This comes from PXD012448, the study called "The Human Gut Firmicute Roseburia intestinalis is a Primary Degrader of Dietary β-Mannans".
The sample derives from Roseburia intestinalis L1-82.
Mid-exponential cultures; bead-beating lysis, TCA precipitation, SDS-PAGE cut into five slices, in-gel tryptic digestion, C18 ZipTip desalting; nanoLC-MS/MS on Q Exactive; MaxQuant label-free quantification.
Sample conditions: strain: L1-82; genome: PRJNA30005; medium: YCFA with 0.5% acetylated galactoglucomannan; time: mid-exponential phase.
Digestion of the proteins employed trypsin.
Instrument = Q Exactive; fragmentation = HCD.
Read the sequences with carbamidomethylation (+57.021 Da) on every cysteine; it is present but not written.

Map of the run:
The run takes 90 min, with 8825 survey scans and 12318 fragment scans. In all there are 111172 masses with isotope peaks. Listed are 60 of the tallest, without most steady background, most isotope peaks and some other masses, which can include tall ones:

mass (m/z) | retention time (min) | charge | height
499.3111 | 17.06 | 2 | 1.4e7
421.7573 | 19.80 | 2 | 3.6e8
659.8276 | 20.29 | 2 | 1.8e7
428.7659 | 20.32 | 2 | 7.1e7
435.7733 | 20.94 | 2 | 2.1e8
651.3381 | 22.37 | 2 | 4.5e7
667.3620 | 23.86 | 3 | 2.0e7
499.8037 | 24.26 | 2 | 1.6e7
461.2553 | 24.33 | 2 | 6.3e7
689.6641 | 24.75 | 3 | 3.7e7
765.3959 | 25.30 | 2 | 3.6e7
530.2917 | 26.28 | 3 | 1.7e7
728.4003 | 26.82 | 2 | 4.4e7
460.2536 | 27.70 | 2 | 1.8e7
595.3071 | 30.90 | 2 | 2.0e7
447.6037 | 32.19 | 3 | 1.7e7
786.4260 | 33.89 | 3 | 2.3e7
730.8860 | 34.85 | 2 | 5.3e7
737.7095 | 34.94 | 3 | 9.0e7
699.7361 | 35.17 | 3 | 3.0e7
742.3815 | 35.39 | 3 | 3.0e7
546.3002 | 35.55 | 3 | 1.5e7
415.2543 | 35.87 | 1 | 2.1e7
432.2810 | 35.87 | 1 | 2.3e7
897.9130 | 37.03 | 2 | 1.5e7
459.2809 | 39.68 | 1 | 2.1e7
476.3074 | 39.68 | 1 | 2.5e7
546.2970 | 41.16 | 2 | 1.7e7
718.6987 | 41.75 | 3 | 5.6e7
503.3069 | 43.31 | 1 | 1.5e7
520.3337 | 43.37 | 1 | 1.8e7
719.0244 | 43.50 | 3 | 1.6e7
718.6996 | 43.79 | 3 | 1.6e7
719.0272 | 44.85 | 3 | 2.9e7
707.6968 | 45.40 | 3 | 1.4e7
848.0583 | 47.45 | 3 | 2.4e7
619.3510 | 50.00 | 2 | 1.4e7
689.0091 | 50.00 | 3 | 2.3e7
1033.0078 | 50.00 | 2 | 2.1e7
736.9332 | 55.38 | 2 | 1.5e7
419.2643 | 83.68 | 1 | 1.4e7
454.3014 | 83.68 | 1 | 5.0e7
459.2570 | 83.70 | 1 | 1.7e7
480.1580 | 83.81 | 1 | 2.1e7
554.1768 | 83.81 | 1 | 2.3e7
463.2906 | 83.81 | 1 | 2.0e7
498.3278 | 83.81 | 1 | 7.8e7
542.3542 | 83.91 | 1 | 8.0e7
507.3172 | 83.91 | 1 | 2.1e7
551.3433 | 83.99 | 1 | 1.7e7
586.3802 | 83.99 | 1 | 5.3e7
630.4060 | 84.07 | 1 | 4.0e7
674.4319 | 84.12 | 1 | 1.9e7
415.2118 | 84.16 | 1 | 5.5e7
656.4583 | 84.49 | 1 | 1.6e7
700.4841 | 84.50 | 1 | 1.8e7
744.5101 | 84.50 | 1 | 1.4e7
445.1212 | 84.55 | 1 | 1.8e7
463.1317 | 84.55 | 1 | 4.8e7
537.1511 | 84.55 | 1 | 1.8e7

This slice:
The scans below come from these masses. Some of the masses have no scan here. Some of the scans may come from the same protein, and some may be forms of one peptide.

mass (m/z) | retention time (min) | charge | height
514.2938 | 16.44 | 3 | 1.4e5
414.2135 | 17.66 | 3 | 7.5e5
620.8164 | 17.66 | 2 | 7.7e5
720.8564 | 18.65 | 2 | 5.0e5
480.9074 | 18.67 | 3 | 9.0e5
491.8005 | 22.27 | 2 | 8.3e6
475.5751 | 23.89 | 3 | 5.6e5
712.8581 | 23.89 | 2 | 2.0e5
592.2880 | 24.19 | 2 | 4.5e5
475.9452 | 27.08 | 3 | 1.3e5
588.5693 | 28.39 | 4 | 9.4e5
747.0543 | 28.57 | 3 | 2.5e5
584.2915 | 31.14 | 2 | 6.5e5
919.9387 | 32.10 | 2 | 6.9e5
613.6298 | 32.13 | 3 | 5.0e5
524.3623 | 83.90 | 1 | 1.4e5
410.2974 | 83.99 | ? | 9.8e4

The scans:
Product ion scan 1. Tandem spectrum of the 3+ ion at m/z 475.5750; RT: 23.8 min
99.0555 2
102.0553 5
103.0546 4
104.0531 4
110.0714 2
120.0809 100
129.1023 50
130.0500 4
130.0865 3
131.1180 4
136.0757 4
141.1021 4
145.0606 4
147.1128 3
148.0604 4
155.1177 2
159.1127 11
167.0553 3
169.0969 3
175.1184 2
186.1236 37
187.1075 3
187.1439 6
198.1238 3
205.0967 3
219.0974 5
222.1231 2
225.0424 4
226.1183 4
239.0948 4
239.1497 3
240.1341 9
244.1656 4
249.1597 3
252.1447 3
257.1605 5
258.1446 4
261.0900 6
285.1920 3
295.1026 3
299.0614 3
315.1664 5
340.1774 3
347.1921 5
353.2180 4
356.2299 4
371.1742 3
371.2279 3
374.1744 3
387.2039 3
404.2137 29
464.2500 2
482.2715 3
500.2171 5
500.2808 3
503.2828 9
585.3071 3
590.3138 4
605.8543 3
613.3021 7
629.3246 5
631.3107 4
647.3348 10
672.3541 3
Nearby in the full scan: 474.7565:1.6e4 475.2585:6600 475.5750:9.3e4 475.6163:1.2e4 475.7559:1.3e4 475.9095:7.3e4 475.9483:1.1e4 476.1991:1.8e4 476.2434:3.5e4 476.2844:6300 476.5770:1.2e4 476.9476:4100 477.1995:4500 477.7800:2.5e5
Top hit: EKMELFGSVGKAE
How sure: 99%
Explained peaks:
- y1 +E, 148.0604
- y2 +A, 219.0974
- y3 +K, 347.1921
- y4 +G, 404.2137
- y5 +V, 503.2828
- y5^2, 252.1447
- y6 +S, 590.3138
- y7 +G, 647.3348
- b2 +EK, 258.1446
- b5 +MEL, 631.3107
- y1-H2O, 130.0500
- y7-H2O, 629.3246
- y7-H2O^2, 315.1664
- b2-H2O, 240.1341
- b3-H2O, 371.1742
- b4-H2O, 500.2171
- b5-H2O, 613.3021
- a1, 102.0553
- internal GS, 145.0606
- internal SV-CO, 159.1127
- internal SV-H2O, 169.0969
- internal GK, 186.1236
- internal SV, 187.1075
- internal FG, 205.0967
- internal GKA, 257.1605
- internal ME, 261.0900
- internal VGK, 285.1920
- internal VGKA, 356.2299
- internal MEL, 374.1744
- imm M, 104.0531
- imm F, 120.0809

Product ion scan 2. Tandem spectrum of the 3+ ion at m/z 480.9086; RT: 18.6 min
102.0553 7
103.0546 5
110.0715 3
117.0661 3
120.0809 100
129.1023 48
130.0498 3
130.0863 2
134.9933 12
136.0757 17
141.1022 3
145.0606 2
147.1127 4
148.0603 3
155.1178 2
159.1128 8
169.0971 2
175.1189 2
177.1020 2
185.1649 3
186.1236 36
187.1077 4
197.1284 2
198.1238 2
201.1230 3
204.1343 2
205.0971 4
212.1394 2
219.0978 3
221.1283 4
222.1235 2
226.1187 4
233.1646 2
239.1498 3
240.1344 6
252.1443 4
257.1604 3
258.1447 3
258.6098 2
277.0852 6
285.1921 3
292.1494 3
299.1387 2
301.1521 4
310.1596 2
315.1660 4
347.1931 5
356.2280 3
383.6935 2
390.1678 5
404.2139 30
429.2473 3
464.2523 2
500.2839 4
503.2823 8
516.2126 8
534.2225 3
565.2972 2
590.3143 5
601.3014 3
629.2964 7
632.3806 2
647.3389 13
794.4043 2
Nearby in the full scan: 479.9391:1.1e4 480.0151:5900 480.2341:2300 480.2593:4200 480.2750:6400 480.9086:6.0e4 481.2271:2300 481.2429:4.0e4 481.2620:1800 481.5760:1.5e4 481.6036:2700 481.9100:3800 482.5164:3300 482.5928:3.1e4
Compared with scan 1, this peptide measures about 16.00 Da heavier. Recurring here: that scan's y1, y2, y3, y4, y5, y5^2, y6 and y7.
Top hit: EKM[Oxidation]ELFGSVGKAE
How sure: 99%
Explained peaks:
- y1 +E, 148.0603
- y2 +A, 219.0978
- y3 +K, 347.1931
- y4 +G, 404.2139
- y5 +V, 503.2823
- y5^2, 252.1443
- y6 +S, 590.3143
- y7 +G, 647.3389
- y8 +F, 794.4043
- b2 +EK, 258.1447
- b4 +M[Oxidation]E, 534.2225
- y1-H2O, 130.0498
- y7-H2O^2, 315.1660
- b2-H2O, 240.1344
- b4-H2O, 516.2126
- b4-H2O^2, 258.6098
- b5-H2O, 629.2964
- a1, 102.0553
- internal GS-CO, 117.0661
- internal GS, 145.0606
- internal SV-CO, 159.1128
- internal SV-H2O, 169.0971
- internal FG-CO, 177.1020
- internal GK, 186.1236
- internal SV, 187.1077
- internal FG, 205.0971
- internal GKA, 257.1604
- internal M[Oxidation]E, 277.0852
- internal VGK, 285.1921
- internal GSVG, 301.1521
- internal VGKA, 356.2280
- internal M[Oxidation]EL, 390.1678
- imm F, 120.0809

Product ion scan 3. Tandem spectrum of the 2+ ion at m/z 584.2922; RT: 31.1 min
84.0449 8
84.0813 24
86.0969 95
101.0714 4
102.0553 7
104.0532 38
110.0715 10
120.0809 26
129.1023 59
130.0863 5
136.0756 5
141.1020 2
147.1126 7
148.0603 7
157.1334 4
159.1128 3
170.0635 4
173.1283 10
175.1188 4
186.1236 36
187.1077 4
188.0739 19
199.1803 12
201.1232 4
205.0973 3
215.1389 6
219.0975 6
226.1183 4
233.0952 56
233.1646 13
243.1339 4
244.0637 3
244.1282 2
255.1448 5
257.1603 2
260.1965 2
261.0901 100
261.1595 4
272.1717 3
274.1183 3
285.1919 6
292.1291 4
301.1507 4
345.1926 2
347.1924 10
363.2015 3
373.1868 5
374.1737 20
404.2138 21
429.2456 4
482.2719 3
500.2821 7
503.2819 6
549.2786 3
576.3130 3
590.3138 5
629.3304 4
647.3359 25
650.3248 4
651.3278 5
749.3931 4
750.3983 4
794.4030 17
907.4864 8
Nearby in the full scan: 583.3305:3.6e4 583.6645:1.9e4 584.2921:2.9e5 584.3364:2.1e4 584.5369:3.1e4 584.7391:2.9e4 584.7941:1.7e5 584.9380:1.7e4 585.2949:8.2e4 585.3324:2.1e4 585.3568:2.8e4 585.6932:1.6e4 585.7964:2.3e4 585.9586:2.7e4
Relative to scan 1, the neutral mass is about 257.13 Da lighter. Recurring here: scan 1's y1, y2, y3, y4, y5, y6 and y7. Moved by the same mass: that scan's b5 to 374.1737 (b3 here).
Top hit: MELFGSVGKAE
How sure: 99%
Explained peaks:
- y1 +E, 148.0603
- y2 +A, 219.0975
- y3 +K, 347.1924
- y4 +G, 404.2138
- y5 +V, 503.2819
- y6 +S, 590.3138
- y7 +G, 647.3359
- y8 +F, 794.4030
- y9 +L, 907.4864
- b2 +ME, 261.0901
- b3 +L, 374.1737
- y7-H2O, 629.3304
- a2, 233.0952
- internal SV-CO, 159.1128
- internal GK, 186.1236
- internal SV, 187.1077
- internal FG, 205.0973
- internal EL-CO, 215.1389
- internal GSV-H2O, 226.1183
- internal LF-CO, 233.1646
- internal EL, 243.1339
- internal GSV, 244.1282
- internal GKA, 257.1603
- internal LF, 261.1595
- internal FGS-H2O, 274.1183
- internal VGK, 285.1919
- internal FGS, 292.1291
- internal GSVG, 301.1507
- imm E-H2O, 84.0449
- imm K-NH3, 84.0813
- imm L/I, 86.0969
- imm E, 102.0553
- imm M, 104.0532
- imm F, 120.0809

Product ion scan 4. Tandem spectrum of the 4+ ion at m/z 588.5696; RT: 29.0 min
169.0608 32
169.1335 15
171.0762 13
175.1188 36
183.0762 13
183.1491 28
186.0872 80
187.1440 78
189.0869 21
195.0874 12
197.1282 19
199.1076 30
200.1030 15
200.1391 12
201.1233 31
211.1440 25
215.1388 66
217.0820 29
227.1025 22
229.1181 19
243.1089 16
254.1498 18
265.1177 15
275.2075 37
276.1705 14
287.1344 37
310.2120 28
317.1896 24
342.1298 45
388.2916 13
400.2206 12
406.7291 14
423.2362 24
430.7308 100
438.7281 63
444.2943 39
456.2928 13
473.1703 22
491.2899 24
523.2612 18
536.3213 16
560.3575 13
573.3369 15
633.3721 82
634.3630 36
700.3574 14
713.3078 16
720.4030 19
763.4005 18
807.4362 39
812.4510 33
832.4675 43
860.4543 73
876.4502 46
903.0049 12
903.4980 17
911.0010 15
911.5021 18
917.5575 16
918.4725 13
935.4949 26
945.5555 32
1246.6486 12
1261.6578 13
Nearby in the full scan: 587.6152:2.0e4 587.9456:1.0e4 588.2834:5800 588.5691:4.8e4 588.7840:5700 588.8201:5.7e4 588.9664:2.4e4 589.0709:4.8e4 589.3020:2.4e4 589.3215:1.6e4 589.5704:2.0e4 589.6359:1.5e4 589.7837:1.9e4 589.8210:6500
Top hit: LTGQM[Oxidation]PLVLHGGTGIPEDMIKK
How sure: 80%
Runners-up: LTGQMPLVLHGGTGIPEDM[Oxidation]IKK (prob. 5%)
Explained peaks, assuming the first:
- y2 +KK, 275.2075
- y3 +I, 388.2916
- y5 +DM, 634.3630
- y6 +E, 763.4005
- y7 +P, 860.4543
- y7^2, 430.7308
- y17^2, 903.0049
- b2 +LT, 215.1388
- b4 +GQ, 400.2206
- b2-H2O, 197.1282
- b3-H2O, 254.1498
- a2, 187.1440
- internal TGQ, 287.1344
- internal PLV, 310.2120
- internal PED, 342.1298
- internal PEDM, 473.1703
- internal PLVLH, 560.3575

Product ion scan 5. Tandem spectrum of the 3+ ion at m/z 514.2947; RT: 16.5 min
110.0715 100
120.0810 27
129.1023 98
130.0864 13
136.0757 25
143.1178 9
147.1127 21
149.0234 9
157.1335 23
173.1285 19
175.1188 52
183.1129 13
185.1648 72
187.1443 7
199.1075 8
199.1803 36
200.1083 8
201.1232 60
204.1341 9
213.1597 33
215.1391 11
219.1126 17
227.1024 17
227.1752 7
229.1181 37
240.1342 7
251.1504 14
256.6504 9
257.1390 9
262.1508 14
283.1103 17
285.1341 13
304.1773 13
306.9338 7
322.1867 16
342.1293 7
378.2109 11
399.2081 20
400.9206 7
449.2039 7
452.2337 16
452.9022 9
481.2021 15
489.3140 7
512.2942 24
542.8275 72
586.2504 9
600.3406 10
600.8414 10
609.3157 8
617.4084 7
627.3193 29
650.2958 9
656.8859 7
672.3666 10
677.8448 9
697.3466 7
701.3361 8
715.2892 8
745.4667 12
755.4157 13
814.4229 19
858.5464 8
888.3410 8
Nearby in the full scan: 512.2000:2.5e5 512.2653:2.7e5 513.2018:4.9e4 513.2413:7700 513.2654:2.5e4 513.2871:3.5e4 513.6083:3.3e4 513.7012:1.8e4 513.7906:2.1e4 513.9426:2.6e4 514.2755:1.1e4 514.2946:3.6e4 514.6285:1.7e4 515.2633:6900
Top hit: none found

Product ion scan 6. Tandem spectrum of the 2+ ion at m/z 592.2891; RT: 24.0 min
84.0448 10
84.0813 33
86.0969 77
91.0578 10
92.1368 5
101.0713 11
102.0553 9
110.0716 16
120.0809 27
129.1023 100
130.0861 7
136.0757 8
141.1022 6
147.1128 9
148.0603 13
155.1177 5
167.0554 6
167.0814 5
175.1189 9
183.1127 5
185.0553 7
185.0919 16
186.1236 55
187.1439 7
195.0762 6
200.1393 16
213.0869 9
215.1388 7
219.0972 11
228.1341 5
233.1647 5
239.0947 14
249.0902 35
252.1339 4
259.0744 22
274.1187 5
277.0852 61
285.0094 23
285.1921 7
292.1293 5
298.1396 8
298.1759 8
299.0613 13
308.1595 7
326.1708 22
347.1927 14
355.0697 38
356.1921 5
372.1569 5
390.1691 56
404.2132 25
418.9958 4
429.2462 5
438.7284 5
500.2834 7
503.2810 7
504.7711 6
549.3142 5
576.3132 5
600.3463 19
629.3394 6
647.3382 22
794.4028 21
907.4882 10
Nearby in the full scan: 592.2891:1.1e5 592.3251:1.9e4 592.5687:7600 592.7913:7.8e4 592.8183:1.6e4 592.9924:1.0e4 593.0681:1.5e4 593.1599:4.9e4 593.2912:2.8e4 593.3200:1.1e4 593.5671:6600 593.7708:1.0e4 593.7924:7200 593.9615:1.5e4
Relative to scan 3, the neutral mass is about 15.99 Da heavier. Shared peaks include that scan's y1, y2, y3, y4, y5, y7, y8 and y9. Moved by the same mass: scan 3's b2 to 277.0852, b3 to 390.1691.
Top hit: M[Oxidation]ELFGSVGKAE
How sure: 99%
Explained peaks:
- y1 +E, 148.0603
- y2 +A, 219.0972
- y3 +K, 347.1927
- y4 +G, 404.2132
- y5 +V, 503.2810
- y7 +GS, 647.3382
- y8 +F, 794.4028
- y9 +L, 907.4882
- b2 +M[Oxidation]E, 277.0852
- b3 +L, 390.1691
- b2-CH4SO, 213.0869
- b2-H2O, 259.0744
- b3-CH4SO, 326.1708
- b3-H2O, 372.1569
- a2, 249.0902
- internal GK, 186.1236
- internal KA, 200.1393
- internal FGS-H2O, 274.1187
- internal VGK, 285.1921
- internal FGS, 292.1293
- imm E-H2O, 84.0448
- imm K-NH3, 84.0813
- imm L/I, 86.0969
- imm E, 102.0553
- imm F, 120.0809

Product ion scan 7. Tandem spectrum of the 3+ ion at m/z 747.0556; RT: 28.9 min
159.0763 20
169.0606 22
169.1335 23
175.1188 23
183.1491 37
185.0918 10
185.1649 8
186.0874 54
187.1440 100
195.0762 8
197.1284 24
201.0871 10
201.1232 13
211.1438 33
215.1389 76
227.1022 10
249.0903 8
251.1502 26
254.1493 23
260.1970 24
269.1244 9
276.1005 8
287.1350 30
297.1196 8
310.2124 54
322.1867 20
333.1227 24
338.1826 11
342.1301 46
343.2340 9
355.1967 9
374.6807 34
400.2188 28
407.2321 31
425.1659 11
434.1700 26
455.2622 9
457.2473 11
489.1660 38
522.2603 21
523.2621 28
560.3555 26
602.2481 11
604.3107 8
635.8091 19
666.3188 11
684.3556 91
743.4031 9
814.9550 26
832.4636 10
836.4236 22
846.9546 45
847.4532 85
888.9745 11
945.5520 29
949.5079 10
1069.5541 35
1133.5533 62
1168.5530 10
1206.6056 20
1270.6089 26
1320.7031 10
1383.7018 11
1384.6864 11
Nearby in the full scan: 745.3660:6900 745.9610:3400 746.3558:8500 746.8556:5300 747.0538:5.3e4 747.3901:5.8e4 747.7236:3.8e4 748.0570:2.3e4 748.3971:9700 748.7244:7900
Top hit: LTGQM[Oxidation]PLVLHGGTGIPEDM[Oxidation]IK
How sure: 99%
Explained peaks:
- y2 +IK, 260.1970
- y3 +M[Oxidation], 407.2321
- y4 +D, 522.2603
- y6^2 +PE, 374.6807
- y11, 1133.5533
- y12 +H, 1270.6089
- y12^2, 635.8091
- y13 +L, 1383.7018
- y16^2 +PLV, 846.9546
- b2 +LT, 215.1389
- b4 +GQ, 400.2188
- y3-CH4SO, 343.2340
- y6-CH4SO, 684.3556
- y11-CH4SO, 1069.5541
- y12-CH4SO, 1206.6056
- y16-CH4SO^2, 814.9550
- b2-H2O, 197.1284
- b3-H2O, 254.1493
- a2, 187.1440
- internal TGQ-H2O, 269.1244
- internal TGQ, 287.1350
- internal PLV, 310.2124
- internal GQM[Oxidation], 333.1227
- internal PED, 342.1301
- internal TGQM[Oxidation], 434.1700
- internal M[Oxidation]PLV, 457.2473
- internal PEDM[Oxidation], 489.1660
- internal PLVLH, 560.3555
- internal PEDM[Oxidation]I, 602.2481
- y16^2+i, 847.4532

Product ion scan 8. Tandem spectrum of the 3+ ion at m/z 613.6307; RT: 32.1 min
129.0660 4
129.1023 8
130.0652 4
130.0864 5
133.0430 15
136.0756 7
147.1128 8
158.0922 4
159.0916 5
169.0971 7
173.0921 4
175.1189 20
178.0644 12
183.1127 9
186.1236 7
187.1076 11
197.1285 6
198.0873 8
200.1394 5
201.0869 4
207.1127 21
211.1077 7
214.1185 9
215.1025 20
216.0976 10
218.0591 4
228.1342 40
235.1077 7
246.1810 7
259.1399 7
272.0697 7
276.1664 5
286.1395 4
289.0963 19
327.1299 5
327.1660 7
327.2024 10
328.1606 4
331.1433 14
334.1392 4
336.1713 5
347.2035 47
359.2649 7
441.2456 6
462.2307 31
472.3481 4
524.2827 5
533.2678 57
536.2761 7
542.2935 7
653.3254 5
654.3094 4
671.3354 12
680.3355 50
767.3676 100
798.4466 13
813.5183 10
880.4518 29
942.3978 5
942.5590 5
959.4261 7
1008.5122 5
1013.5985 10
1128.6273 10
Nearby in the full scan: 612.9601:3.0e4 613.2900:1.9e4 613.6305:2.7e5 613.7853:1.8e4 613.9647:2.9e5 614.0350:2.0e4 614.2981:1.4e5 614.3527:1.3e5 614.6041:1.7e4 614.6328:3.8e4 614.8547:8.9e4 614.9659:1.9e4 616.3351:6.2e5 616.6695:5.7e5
Top hit: INVNTECQLSFADATR
How sure: 99%
Explained peaks:
- y1 +R, 175.1189
- y2 +T, 276.1664
- y3 +A, 347.2035
- y4 +D, 462.2307
- y5 +A, 533.2678
- y6 +F, 680.3355
- y7 +S, 767.3676
- y8 +L, 880.4518
- y9 +Q, 1008.5122
- b2 +IN, 228.1342
- b3 +V, 327.2024
- b4 +N, 441.2456
- b5 +T, 542.2935
- b6 +E, 671.3354
- b8 +CQ, 959.4261
- y1-NH3, 158.0922
- y2-NH3, 259.1399
- b2-NH3, 211.1077
- b5-H2O, 524.2827
- b6-H2O, 653.3254
- b6-NH3, 654.3094
- b8-NH3, 942.3978
- a2, 200.1394
- internal AT, 173.0921
- internal NV-CO, 186.1236
- internal NT-H2O, 198.0873
- internal SF-CO, 207.1127
- internal NV, 214.1185
- internal NT, 216.0976
- internal SF, 235.1077
- internal CQ, 289.0963
- internal NVN, 328.1606
- internal FAD, 334.1392
- imm C(cam), 133.0430
Likely also present: VDAENNLLLVK/2 at m/z 614.35, with y1 147.1128, b2 215.1025, y2 246.1810, b3 286.1395, y3 359.2649, y4 472.3481, y7 813.5183, y8 942.5590, y9 1013.5985, y10 1128.6273

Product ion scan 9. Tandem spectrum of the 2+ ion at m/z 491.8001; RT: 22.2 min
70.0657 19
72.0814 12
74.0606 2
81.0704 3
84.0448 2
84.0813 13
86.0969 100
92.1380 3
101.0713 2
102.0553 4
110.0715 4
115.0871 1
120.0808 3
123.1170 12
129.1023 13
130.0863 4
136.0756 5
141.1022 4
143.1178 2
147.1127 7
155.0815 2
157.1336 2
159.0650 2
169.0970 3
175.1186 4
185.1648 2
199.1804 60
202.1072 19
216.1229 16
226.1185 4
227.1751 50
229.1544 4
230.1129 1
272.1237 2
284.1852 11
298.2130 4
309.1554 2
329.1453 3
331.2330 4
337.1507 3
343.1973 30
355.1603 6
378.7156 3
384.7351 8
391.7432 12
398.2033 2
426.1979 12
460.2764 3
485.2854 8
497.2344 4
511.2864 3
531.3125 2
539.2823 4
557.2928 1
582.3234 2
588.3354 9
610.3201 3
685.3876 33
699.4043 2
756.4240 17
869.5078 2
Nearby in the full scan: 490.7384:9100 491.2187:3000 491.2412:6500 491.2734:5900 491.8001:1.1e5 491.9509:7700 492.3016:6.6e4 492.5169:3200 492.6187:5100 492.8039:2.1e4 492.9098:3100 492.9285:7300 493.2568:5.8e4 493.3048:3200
Top hit: LLAPGAEAIK
How sure: 99%
Explained peaks:
- y1 +K, 147.1127
- y3 +AI, 331.2330
- y4 +E, 460.2764
- y5 +A, 531.3125
- y6 +G, 588.3354
- y7 +P, 685.3876
- y7^2, 343.1973
- y8 +A, 756.4240
- y8^2, 378.7156
- y9 +L, 869.5078
- b2 +LL, 227.1751
- b3 +A, 298.2130
- y1-H2O, 129.1023
- y1-NH3, 130.0863
- a2, 199.1804
- internal AP-CO, 141.1022
- internal PG, 155.0815
- internal AP, 169.0970
- internal APG, 226.1185
- internal AEA, 272.1237
- internal GAEA, 329.1453
- internal PGAE, 355.1603
- internal PGAEA, 426.1979
- internal PGAEAI, 539.2823
- imm P, 70.0657
- imm E-H2O, 84.0448
- imm K-NH3, 84.0813
- imm L/I, 86.0969
- imm E, 102.0553

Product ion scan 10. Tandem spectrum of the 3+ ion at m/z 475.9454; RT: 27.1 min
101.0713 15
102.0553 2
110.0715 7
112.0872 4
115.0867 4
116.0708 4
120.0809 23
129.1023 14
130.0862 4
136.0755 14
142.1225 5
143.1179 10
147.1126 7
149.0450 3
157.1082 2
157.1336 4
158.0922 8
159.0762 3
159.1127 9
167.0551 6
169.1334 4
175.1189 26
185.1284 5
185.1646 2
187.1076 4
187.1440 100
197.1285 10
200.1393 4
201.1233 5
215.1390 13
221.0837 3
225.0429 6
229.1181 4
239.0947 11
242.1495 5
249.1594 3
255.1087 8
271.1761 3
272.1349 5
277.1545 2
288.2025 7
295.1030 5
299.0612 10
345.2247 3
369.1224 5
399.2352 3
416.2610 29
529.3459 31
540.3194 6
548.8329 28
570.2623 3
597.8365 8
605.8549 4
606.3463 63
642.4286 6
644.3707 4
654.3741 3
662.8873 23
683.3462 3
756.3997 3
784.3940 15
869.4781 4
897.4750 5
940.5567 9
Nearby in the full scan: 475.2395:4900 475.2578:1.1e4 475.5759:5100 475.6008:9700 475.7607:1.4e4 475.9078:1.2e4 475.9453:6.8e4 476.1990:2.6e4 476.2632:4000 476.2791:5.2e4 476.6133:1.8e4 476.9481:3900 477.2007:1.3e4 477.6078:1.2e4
Top hit: not identified

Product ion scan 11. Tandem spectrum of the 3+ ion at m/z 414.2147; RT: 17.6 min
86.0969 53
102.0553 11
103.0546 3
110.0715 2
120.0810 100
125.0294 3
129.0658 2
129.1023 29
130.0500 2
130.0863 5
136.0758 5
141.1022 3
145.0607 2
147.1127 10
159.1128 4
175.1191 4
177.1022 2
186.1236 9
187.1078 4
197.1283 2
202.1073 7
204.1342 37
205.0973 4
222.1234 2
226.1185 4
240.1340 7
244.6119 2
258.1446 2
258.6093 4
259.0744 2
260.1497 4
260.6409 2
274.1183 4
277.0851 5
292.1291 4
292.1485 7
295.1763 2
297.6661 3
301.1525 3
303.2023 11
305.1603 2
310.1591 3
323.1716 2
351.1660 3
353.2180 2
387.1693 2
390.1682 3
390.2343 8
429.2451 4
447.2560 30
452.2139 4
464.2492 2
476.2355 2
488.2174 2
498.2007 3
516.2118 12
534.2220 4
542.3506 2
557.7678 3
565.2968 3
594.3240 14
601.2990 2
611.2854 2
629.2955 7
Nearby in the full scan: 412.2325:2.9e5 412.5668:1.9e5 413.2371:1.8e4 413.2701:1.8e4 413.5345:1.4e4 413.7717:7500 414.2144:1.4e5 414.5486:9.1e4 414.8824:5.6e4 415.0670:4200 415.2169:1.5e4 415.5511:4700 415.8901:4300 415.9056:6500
Compared with scan 2, this peptide measures about 200.08 Da lighter. Recurring here: that scan's b2 and b4. Moved by the same mass: that scan's y3 to 147.1127 (y1 here), y4 to 204.1342 (y2 here), y5 to 303.2023 (y3 here), y6 to 390.2343 (y4 here), y7 to 447.2560 (y5 here).
Top hit: EKM[Oxidation]ELFGSVGK
How sure: 99%
Explained peaks:
- y1 +K, 147.1127
- y2 +G, 204.1342
- y3 +V, 303.2023
- y4 +S, 390.2343
- y5 +G, 447.2560
- y6 +F, 594.3240
- y6^2, 297.6661
- b2 +EK, 258.1446
- b4 +M[Oxidation]E, 534.2220
- y1-H2O, 129.1023
- y1-NH3, 130.0863
- y2-H2O, 186.1236
- y2-NH3, 187.1078
- y5-H2O, 429.2451
- b2-H2O, 240.1340
- b3-H2O, 387.1693
- b4-H2O, 516.2118
- b4-H2O^2, 258.6093
- b5-H2O, 629.2955
- a1, 102.0553
- internal GS, 145.0607
- internal FG-CO, 177.1022
- internal FG, 205.0973
- internal M[Oxidation]E-H2O, 259.0744
- internal FGS-H2O, 274.1183
- internal M[Oxidation]E, 277.0851
- internal FGS, 292.1291
- internal GSVG, 301.1525
- internal M[Oxidation]EL, 390.1682
- imm L/I, 86.0969
- imm F, 120.0810

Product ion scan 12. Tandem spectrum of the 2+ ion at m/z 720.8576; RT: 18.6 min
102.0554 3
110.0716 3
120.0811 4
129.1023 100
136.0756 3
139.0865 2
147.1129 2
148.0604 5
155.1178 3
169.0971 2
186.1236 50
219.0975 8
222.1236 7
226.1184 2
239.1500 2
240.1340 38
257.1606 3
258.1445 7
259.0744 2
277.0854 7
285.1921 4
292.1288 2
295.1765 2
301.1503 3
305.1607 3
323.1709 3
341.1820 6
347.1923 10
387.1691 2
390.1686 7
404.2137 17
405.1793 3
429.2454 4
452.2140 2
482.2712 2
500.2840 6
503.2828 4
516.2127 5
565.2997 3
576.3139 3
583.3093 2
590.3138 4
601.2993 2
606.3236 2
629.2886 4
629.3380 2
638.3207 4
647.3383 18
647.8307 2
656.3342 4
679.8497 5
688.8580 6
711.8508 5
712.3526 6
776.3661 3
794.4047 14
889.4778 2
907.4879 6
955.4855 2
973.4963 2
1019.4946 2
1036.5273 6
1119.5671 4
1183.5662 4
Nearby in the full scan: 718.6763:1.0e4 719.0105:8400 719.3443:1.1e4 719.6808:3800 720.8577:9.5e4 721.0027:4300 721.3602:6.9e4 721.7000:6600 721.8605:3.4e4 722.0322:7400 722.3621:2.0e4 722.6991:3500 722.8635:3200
The same neutral mass as scan 2, at another charge and at about the same time. Recurring here: scan 2's y1, y2, y3, y4, y5, y6, y7 and y8.
Top hit: EKM[Oxidation]ELFGSVGKAE
How sure: 99%
Explained peaks:
- y1 +E, 148.0604
- y2 +A, 219.0975
- y3 +K, 347.1923
- y4 +G, 404.2137
- y5 +V, 503.2828
- y6 +S, 590.3138
- y7 +G, 647.3383
- y8 +F, 794.4047
- y9 +L, 907.4879
- y10 +E, 1036.5273
- y11 +M[Oxidation], 1183.5662
- y12^2 +K, 656.3342
- b2 +EK, 258.1445
- b3 +M[Oxidation], 405.1793
- y9-H2O, 889.4778
- y11-CH4SO, 1119.5671
- b2-H2O, 240.1340
- b3-CH4SO, 341.1820
- b3-H2O, 387.1691
- b4-H2O, 516.2127
- b5-CH4SO, 583.3093
- b6-H2O, 776.3661
- b9-CH4SO, 973.4963
- b9-H2O, 1019.4946
- b12-H2O^2, 638.3207
- a1, 102.0554
- p-CH4SO^2, 688.8580
- p-H2O^2, 711.8508
- internal GK, 186.1236
- internal GKA, 257.1606
- internal M[Oxidation]E-H2O, 259.0744
- internal M[Oxidation]E, 277.0854
- internal VGK, 285.1921
- internal FGS, 292.1288
- internal GSVG, 301.1503
- internal M[Oxidation]EL, 390.1686
- imm F, 120.0811
- p-H2O^2+i, 712.3526

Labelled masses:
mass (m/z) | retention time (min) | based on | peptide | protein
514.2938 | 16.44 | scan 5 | unknown | -
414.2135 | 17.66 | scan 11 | EKM[Oxidation]ELFGSVGK | fba
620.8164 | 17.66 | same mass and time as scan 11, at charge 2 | EKM[Oxidation]ELFGSVGK | fba
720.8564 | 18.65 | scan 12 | EKM[Oxidation]ELFGSVGKAE | fba
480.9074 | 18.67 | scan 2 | EKM[Oxidation]ELFGSVGKAE | fba
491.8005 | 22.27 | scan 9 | LLAPGAEAIK | fba
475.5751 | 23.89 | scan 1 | EKMELFGSVGKAE | fba
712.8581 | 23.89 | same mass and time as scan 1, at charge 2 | EKMELFGSVGKAE | fba
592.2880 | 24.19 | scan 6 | M[Oxidation]ELFGSVGKAE | fba
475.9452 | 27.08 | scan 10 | unknown | -
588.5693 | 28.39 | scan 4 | LTGQM[Oxidation]PLVLHGGTGIPEDMIKK (site uncertain) | fba
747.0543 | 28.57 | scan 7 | LTGQM[Oxidation]PLVLHGGTGIPEDM[Oxidation]IK | fba
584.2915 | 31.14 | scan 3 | MELFGSVGKAE | fba
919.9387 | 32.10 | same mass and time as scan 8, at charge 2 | INVNTECQLSFADATR | fba
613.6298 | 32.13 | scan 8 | INVNTECQLSFADATR | fba
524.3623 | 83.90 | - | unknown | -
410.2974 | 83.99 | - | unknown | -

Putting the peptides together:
- Scans 1, 2, 3, 4, 6, 7, 8, 9, 11 and 12: 7 peptides of Fructose-1,6-bisphosphate aldolase, class II (fba, C7G5D8). These scans cover residues 198-219, 228-243, 262-271 and 276-288 of its 288 residues.